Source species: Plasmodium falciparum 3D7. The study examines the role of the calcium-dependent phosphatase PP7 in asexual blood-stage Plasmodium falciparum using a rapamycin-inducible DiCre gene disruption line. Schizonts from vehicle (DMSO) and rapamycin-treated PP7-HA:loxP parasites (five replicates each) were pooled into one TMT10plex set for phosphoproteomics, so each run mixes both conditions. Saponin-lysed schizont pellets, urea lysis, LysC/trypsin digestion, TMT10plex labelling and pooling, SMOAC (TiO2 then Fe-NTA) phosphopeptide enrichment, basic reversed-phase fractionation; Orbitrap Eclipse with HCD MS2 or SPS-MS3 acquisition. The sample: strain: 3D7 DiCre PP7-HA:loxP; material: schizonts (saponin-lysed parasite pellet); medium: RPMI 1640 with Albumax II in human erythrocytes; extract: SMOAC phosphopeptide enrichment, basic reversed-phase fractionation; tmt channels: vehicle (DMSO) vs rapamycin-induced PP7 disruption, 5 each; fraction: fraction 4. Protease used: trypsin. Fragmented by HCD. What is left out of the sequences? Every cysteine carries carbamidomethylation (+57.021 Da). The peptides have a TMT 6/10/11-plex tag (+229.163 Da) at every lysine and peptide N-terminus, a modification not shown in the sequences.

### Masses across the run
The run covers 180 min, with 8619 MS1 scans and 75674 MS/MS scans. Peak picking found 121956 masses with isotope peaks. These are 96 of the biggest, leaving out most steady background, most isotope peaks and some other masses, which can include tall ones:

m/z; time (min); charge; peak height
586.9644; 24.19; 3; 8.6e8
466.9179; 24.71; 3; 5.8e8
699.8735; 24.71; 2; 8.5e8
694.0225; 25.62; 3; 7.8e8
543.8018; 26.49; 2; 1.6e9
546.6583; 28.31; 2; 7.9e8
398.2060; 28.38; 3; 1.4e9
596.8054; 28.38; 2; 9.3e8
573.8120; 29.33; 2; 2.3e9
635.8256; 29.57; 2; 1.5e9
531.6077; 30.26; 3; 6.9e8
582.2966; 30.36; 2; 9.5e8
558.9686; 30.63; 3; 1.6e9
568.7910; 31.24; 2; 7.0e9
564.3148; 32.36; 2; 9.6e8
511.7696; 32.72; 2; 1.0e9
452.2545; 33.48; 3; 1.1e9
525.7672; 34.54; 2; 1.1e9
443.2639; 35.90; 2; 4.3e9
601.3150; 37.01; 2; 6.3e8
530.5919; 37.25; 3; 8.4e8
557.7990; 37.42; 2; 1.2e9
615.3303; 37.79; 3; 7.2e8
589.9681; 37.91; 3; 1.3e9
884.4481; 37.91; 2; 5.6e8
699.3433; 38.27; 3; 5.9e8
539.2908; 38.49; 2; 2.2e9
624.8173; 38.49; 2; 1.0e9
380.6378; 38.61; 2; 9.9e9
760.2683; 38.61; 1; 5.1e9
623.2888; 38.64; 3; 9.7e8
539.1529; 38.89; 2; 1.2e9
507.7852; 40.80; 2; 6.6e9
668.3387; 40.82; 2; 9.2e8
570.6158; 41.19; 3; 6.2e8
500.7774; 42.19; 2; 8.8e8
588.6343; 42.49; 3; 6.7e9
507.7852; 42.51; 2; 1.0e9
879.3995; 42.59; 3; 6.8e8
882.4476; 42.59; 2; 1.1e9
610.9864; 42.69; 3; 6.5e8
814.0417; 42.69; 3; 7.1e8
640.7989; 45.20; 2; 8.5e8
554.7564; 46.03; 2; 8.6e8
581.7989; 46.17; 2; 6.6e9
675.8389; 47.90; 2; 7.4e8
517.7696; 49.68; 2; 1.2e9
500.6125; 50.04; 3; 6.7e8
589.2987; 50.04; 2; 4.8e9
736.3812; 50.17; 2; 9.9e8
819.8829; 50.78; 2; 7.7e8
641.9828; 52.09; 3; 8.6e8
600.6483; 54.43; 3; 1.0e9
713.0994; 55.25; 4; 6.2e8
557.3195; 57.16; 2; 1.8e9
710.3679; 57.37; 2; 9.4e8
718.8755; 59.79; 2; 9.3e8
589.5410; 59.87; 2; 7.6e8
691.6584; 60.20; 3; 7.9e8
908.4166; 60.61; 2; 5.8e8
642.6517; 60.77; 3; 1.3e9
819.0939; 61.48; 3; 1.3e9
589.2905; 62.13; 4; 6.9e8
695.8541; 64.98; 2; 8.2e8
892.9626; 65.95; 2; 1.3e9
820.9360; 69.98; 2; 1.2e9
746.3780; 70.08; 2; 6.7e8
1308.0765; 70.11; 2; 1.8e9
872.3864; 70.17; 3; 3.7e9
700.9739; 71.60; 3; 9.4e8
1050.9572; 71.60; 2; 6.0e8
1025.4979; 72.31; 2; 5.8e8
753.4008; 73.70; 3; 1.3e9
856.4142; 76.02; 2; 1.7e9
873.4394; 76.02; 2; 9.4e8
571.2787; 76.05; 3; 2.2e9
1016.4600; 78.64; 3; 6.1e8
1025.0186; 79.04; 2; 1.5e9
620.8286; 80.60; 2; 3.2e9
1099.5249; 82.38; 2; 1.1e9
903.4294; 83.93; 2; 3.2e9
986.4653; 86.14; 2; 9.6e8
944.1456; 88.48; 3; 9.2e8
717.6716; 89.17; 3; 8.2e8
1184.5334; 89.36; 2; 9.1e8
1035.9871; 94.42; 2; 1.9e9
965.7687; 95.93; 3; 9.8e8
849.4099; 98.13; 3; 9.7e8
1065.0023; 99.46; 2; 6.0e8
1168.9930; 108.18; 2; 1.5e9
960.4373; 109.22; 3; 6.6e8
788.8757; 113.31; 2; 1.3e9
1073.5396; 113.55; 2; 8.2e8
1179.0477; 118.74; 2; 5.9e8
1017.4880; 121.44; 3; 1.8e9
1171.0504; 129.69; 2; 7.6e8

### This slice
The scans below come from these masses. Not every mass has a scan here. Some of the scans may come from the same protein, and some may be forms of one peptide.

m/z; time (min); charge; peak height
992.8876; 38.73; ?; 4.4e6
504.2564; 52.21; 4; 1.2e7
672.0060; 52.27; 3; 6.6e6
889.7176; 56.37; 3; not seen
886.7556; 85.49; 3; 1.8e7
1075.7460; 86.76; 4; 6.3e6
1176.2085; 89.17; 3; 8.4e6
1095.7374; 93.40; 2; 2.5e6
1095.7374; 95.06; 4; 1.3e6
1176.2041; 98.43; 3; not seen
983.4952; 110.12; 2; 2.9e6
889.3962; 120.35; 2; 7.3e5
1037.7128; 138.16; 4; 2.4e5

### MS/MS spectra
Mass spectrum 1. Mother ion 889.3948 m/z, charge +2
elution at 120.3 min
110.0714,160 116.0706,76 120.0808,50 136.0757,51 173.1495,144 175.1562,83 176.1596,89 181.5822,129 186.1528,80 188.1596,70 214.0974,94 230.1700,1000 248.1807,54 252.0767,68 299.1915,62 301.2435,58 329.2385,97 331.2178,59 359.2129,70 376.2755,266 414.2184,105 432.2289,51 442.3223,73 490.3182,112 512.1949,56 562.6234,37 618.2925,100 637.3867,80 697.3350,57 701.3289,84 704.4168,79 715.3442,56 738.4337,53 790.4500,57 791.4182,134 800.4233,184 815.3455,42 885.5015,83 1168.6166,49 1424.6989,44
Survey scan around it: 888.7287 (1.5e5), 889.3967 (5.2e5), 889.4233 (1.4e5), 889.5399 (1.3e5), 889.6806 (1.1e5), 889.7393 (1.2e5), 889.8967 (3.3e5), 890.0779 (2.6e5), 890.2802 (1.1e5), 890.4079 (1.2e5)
Possible identities:
1. S(ph)DVS(ph)DFTFNK	firm
From: Uncharacterized protein (PF3D7_0609700, C6KSU4)
Ions assigned:
120.08,imm. F
230.17,whole tag
376.28,y1
414.22,b2-H3PO4
490.32,y2
512.19,b2
637.39,y3
738.43,y4
885.50,y5
1168.62,y8-H3PO4

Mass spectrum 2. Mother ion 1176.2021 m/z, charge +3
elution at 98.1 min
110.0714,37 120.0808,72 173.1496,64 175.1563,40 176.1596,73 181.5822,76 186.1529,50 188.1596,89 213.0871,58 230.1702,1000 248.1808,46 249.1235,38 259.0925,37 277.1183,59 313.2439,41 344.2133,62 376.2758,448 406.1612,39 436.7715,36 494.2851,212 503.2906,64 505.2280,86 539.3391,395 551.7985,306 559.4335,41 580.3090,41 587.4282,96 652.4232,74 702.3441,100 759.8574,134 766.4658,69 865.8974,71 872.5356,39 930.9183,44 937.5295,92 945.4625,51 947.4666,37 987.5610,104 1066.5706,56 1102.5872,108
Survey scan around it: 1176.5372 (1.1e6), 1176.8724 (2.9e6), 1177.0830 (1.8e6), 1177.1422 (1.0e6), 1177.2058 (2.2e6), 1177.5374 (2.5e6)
Possible identities:
1. KGNNDNGEDDET(ph)EFEEVEGNNIYK	good
From: Uncharacterized protein (PF3D7_0609700, C6KSU4)
Ions assigned:
120.08,imm. F
230.17,whole tag
376.28,y1
406.16,int EFE
436.77,b4++
494.29,b5++
505.23,int FEEV
539.34,y2
559.43,a1
587.43,b1
652.42,y3
766.47,y4
872.54,b4
937.53,y6
987.56,b5
1066.57,y7

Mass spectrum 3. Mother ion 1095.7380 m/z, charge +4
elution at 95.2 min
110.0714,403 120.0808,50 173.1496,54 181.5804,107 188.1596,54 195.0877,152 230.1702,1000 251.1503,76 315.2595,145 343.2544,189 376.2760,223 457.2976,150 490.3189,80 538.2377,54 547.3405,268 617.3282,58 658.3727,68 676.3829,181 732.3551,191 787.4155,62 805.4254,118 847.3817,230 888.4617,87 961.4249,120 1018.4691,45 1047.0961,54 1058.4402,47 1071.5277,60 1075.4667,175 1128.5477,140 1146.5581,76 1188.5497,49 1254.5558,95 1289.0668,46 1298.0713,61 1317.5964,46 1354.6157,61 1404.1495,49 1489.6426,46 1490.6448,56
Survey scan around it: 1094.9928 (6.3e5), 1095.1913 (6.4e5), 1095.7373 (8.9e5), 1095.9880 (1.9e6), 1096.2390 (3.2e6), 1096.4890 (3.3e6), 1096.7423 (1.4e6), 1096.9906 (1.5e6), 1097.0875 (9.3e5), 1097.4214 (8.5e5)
Possible identities:
1. INCDDNNLEGDSFNVANRNDS(ph)IVLHGSNT(ph)EEGNK	speculative
2. INCDDNNLEGDS(ph)FNVANRNDSIVLHGSNT(ph)EEGNK	speculative
3. INCDDNNLEGDSFNVANRNDS(ph)IVLHGS(ph)NTEEGNK	speculative
4. INCDDNNLEGDS(ph)FNVANRNDSIVLHGS(ph)NTEEGNK	speculative
Localization is not certain.
From: Uncharacterized protein (PF3D7_0609700, C6KSU4)
Ions assigned, taking the likeliest candidate:
110.07,imm. H
120.08,imm. F
195.09,int HG
230.17,whole tag
251.15,int LH
315.26,a1
343.25,b1
376.28,y1
457.30,b2
490.32,y2
547.34,y3
617.33,b3
658.37,y4-H2O
676.38,y4
732.36,b4
787.42,y5-H2O
805.43,y5
847.38,b5
888.46,y6-H3PO4
961.42,b6
1058.44,b7-NH3
1075.47,b7
1146.56,y9-H3PO4
1188.55,b8
1317.60,b9
1489.64,b11
1490.64,b11 M+1

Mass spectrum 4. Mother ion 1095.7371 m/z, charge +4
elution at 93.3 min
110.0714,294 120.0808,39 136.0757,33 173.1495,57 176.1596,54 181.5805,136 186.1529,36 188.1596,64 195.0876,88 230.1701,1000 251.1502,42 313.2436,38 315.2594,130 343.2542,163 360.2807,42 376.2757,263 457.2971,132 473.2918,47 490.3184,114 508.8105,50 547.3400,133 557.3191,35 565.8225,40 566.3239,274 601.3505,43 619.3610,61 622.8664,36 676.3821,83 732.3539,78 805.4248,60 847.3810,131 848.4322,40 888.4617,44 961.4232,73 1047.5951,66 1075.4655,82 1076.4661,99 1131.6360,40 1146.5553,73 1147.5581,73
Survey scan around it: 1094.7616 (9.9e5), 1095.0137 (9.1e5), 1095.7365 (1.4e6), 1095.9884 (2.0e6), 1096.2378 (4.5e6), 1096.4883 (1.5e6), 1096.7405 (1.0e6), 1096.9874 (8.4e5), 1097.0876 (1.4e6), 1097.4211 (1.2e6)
Possible identities:
1. INCDDNNLEGDS(ph)FNVANRNDSIVLHGSNT(ph)EEGNK	speculative
2. INCDDNNLEGDSFNVANRNDS(ph)IVLHGSNT(ph)EEGNK	speculative
3. INCDDNNLEGDS(ph)FNVANRNDSIVLHGS(ph)NTEEGNK	speculative
4. INCDDNNLEGDSFNVANRNDS(ph)IVLHGS(ph)NTEEGNK	speculative
Localization is not certain.
From: Uncharacterized protein (PF3D7_0609700, C6KSU4)
Ions assigned, taking the likeliest candidate:
110.07,imm. H
120.08,imm. F
195.09,int HG
230.17,whole tag
251.15,int LH
315.26,a1
343.25,b1
376.28,y1
457.30,b2
473.29,y2-NH3
490.32,y2
547.34,y3
676.38,y4
732.35,b4
805.42,y5
847.38,b5
888.46,y6-H3PO4
961.42,b6
1075.47,b7
1076.47,b7 M+1
1146.56,y9-H3PO4
1147.56,y9-H3PO4 M+1

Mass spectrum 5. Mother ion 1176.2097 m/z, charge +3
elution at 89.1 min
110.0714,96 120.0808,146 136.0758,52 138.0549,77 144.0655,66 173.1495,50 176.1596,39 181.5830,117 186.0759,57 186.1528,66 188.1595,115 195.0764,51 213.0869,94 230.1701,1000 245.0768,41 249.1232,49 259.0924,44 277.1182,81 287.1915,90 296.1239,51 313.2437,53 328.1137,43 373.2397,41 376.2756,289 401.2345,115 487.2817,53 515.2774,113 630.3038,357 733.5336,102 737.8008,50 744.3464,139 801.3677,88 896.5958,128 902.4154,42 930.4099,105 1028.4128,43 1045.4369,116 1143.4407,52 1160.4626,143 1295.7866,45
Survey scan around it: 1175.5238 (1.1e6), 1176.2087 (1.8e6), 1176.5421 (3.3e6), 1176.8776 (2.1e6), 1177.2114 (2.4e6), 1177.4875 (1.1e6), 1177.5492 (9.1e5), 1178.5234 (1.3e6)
Possible identities:
1. GNNDNGEDDET(ph)EFEEVEGNNIYKK	firm
From: Uncharacterized protein (PF3D7_0609700, C6KSU4)
Ions assigned:
120.08,imm. F
136.08,imm. Y
230.17,whole tag
245.08,int ED
249.12,int EF-CO
259.09,int EE
277.12,int EF
287.19,b1
373.24,a2
376.28,y1
401.23,b2
487.28,a3
515.28,b3
630.30,b4
733.53,y2
744.35,b5
801.37,b6
896.60,y3
902.42,a7
930.41,b7
1028.41,b8-NH3
1045.44,b8
1143.44,b9-NH3
1160.46,b9

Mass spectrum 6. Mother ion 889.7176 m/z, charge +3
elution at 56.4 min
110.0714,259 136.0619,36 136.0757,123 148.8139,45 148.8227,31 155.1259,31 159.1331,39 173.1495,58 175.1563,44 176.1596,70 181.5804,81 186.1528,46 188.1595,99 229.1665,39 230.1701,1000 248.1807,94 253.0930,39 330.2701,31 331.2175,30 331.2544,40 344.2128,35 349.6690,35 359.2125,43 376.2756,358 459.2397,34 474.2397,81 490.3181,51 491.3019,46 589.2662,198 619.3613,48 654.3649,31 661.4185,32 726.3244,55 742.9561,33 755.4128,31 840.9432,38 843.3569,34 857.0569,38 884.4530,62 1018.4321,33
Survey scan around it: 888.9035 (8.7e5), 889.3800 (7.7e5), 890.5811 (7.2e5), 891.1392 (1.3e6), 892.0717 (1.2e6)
Possible identities:
1. EDDHYERSY(ph)YDETYDK at M+1	speculative
2. EDDHYERSYY(ph)DETYDK at M+1	speculative
3. EDDHYERS(ph)YYDETYDK at M+1	speculative
Localization is not certain.
From: Uncharacterized protein (PF3D7_0609700, C6KSU4)
Ions assigned, taking the likeliest candidate:
110.07,imm. H
136.08,imm. Y
230.17,whole tag
331.22,a1
359.21,b1
376.28,y1
474.24,b2
491.30,y2
589.27,b3
654.36,y3
726.32,b4
755.41,y4
884.45,y5
1018.43,b6

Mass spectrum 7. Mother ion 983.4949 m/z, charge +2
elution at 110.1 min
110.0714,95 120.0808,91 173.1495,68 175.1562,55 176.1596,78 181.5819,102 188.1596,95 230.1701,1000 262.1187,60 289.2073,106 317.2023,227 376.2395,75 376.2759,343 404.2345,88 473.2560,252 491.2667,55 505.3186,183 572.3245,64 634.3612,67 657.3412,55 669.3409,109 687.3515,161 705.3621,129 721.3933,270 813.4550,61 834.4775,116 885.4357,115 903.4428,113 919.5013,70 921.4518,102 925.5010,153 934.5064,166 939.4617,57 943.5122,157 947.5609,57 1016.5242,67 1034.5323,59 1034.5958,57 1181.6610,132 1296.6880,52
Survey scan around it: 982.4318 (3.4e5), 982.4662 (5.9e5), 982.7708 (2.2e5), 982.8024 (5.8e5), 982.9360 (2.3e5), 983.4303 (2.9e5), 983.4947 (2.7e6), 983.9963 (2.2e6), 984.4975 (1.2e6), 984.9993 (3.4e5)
Possible identities:
1. SSS(ph)VDFSLISEEK	good
From: Uncharacterized protein (PF3D7_0609700, C6KSU4)
Ions assigned:
120.08,imm. F
230.17,whole tag
289.21,a1
317.20,b1
376.24,a2
376.28,y1
404.23,b2
473.26,b3-H3PO4
505.32,y2
572.32,b4-H3PO4
634.36,y3
687.35,b5-H3PO4
721.39,y4
834.48,y5
921.45,b7-H3PO4
934.51,precursor-H3PO4++
947.56,y6
1034.53,b8-H3PO4
1034.60,y7
1181.66,y8
1296.69,y9

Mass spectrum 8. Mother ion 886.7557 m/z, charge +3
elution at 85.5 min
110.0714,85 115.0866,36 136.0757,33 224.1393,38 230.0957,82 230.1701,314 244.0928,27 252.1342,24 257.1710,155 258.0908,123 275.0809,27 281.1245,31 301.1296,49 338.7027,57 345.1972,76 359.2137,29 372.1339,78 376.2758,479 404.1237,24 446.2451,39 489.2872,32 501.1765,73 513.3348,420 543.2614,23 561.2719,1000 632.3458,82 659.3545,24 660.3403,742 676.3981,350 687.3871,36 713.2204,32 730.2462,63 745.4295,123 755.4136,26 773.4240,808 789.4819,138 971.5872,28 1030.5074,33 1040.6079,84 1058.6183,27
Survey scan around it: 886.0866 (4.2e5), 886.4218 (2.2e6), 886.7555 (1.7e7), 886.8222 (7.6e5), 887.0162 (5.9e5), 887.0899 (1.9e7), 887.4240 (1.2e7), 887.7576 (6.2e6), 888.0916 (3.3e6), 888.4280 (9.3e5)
Possible identities:
1. DTDVLPCNENDSS(ph)IIYHK	tentative
2. DTDVLPCNENDS(ph)SIIYHK	tentative
Localization is not certain.
From: Uncharacterized protein (PF3D7_0609700, C6KSU4)
Ions assigned, taking the likeliest candidate:
110.07,imm. H
136.08,imm. Y
230.10,int PC-CO
230.17,whole tag
244.09,int NE
257.17,y2++
258.09,int PC
275.08,int CN
301.13,int YH
338.70,y3++
345.20,b1
372.13,int PCN
376.28,y1
404.12,int CNE
446.25,b2
501.18,int PCNE
513.33,y2
543.26,b3-H2O
561.27,b3
632.35,a4
660.34,b4
676.40,y3
730.25,int PCNEND
745.43,a5
755.41,b5-H2O
773.42,b5
789.48,y4
971.59,y6-H3PO4
1030.51,b7
1058.62,y7-H3PO4

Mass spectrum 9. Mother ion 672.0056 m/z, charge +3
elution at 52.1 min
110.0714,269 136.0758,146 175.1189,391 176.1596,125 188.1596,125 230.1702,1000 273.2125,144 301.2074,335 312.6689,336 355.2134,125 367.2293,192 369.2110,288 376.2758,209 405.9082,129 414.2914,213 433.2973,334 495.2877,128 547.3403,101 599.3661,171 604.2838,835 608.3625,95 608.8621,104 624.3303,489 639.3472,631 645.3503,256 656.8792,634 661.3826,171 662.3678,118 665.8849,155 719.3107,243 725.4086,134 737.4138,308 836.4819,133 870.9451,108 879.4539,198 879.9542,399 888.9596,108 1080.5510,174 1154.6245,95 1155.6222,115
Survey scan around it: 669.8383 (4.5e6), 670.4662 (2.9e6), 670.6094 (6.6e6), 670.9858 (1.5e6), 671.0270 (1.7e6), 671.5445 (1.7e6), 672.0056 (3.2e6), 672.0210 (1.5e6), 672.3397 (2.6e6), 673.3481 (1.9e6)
Possible identities:
1. AIIS(ph)KEDDHYER	firm
From: Uncharacterized protein (PF3D7_0609700, C6KSU4)
Ions assigned:
110.07,imm. H
136.08,imm. Y
175.12,y1
230.17,whole tag
273.21,a1
301.21,b1
414.29,b2
599.37,b7-H3PO4++
604.28,y4
639.35,precursor-H3PO4+++
656.88,b8-H3PO4++
719.31,y5
725.41,b9-H3PO4++

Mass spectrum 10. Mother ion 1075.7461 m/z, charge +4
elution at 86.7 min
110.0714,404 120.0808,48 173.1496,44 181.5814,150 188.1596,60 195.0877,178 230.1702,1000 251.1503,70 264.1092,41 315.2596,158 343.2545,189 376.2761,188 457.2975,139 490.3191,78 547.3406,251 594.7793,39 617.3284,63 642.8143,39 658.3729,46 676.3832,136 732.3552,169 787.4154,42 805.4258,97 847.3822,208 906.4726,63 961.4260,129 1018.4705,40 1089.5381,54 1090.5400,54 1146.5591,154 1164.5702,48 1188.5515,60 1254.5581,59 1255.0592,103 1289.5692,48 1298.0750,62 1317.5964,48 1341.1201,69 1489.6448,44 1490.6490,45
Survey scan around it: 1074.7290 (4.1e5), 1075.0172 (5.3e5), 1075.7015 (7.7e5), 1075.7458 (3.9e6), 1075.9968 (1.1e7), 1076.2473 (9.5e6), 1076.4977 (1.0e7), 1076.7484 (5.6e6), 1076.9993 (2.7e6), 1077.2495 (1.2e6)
Possible identities:
1. INCDDNNLEGDSFNVANRNDSIVLHGS(ph)NTEEGNK	tentative
2. INCDDNNLEGDSFNVANRNDS(ph)IVLHGSNTEEGNK	speculative
3. INCDDNNLEGDS(ph)FNVANRNDSIVLHGSNTEEGNK	speculative
Localization is not certain.
From: Uncharacterized protein (PF3D7_0609700, C6KSU4)
Ions assigned, taking the likeliest candidate:
110.07,imm. H
120.08,imm. F
195.09,int HG
230.17,whole tag
251.15,int LH
315.26,a1
343.25,b1
376.28,y1
457.30,b2
490.32,y2
547.34,y3
617.33,b3
658.37,y4-H2O
676.38,y4
732.36,b4
787.42,y5-H2O
805.43,y5
847.38,b5
906.47,y6
961.43,b6
1089.54,y8-H3PO4
1090.54,y8-H3PO4 M+1
1146.56,y9-H3PO4
1188.55,b8
1317.60,b9
1489.64,b11
1490.65,b11 M+1

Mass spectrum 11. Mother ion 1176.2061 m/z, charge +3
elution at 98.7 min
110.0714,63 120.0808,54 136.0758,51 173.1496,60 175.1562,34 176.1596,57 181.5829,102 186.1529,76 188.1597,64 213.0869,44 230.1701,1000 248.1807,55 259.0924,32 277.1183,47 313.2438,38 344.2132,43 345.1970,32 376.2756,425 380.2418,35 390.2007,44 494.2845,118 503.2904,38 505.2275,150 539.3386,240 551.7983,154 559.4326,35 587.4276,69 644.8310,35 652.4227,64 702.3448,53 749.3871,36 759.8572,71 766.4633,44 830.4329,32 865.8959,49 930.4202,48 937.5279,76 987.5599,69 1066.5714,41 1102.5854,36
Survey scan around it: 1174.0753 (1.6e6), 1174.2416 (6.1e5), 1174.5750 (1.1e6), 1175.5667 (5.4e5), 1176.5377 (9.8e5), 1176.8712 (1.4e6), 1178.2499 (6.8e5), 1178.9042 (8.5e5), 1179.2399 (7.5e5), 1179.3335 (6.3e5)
The same precursor as scan 2. Recurring here: scan 2's b5, b5++, y1, y2, y3, y4, y6 and y7.
Possible identities:
1. KGNNDNGEDDET(ph)EFEEVEGNNIYK	good
From: Uncharacterized protein (PF3D7_0609700, C6KSU4)
Ions assigned:
120.08,imm. F
136.08,imm. Y
230.17,whole tag
376.28,y1
494.28,b5++
505.23,int FEEV
539.34,y2
559.43,a1
587.43,b1
652.42,y3
766.46,y4
937.53,y6
987.56,b5
1066.57,y7

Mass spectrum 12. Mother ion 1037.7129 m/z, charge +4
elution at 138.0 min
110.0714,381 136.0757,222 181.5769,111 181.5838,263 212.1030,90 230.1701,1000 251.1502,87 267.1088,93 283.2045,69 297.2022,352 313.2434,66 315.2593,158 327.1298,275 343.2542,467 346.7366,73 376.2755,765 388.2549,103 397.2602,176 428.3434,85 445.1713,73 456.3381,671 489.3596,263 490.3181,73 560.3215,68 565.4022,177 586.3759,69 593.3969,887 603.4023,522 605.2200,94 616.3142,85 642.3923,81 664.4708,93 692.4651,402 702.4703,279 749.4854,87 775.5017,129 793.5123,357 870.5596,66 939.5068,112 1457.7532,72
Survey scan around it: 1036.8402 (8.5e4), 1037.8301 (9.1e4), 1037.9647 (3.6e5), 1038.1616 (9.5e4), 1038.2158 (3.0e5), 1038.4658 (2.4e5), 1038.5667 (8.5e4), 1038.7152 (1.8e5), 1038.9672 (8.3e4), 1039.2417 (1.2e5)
Possible identities:
1. IIHVTPNDY(ph)DEGDGYVEHIYS(ph)DGSNS(ph)VVNIK	speculative
2. IIHVTPNDY(ph)DEGDGYVEHIYSDGS(ph)NS(ph)VVNIK	speculative
3. IIHVTPNDY(ph)DEGDGYVEHIY(ph)SDGSNS(ph)VVNIK	speculative
4. IIHVTPNDYDEGDGYVEHIYS(ph)DGS(ph)NS(ph)VVNIK	speculative
Localization is not certain.
From: Uncharacterized protein (PF3D7_0609700, C6KSU4), if the peptide is right
Ions assigned, taking the likeliest candidate:
110.07,imm. H
136.08,imm. Y
212.10,int PN
230.17,whole tag
251.15,int IH
267.11,int EH
297.20,b3++
315.26,a1
327.13,int PND
343.25,b1
346.74,b4++
376.28,y1
388.25,b5-H2O++
397.26,b5++
428.34,a2
456.34,b2
489.36,y2
560.32,b8++
565.40,a3
586.38,y3-NH3
593.40,b3
603.40,y3
664.47,a4
692.47,b4
702.47,y4
775.50,b5-H2O
793.51,b5
870.56,y6-H3PO4

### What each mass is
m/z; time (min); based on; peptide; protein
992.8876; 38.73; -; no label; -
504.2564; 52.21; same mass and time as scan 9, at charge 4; AIIS(ph)KEDDHYER; Uncharacterized protein (C6KSU4)
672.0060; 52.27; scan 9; AIIS(ph)KEDDHYER; Uncharacterized protein (C6KSU4)
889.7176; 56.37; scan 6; EDDHYERSY(ph)YDETYDK at M+1 (site uncertain); Uncharacterized protein (C6KSU4)
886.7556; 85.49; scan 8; DTDVLPCNENDSS(ph)IIYHK (site uncertain); Uncharacterized protein (C6KSU4)
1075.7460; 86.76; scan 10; INCDDNNLEGDSFNVANRNDSIVLHGS(ph)NTEEGNK (site uncertain); Uncharacterized protein (C6KSU4)
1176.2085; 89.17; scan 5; GNNDNGEDDET(ph)EFEEVEGNNIYKK; Uncharacterized protein (C6KSU4)
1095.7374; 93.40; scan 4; INCDDNNLEGDS(ph)FNVANRNDSIVLHGSNT(ph)EEGNK (site uncertain); Uncharacterized protein (C6KSU4)
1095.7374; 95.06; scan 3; INCDDNNLEGDSFNVANRNDS(ph)IVLHGSNT(ph)EEGNK (site uncertain); Uncharacterized protein (C6KSU4)
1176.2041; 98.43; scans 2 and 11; KGNNDNGEDDET(ph)EFEEVEGNNIYK; Uncharacterized protein (C6KSU4)
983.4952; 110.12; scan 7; SSS(ph)VDFSLISEEK; Uncharacterized protein (C6KSU4)
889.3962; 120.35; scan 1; S(ph)DVS(ph)DFTFNK; Uncharacterized protein (C6KSU4)
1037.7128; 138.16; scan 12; IIHVTPNDY(ph)DEGDGYVEHIYS(ph)DGSNS(ph)VVNIK (only a guess); Uncharacterized protein (C6KSU4), if the peptide is right

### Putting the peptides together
- Scans 1, 2, 3, 4, 5, 6, 7, 8, 9, 10 and 11: 8 peptides of Uncharacterized protein (PF3D7_0609700, C6KSU4). These scans cover residues 1100-1109, 1136-1160, 1170-1187, 1197-1217, 1555-1567 and 1687-1720 of its 1901 residues. Scan 12 may belong here too.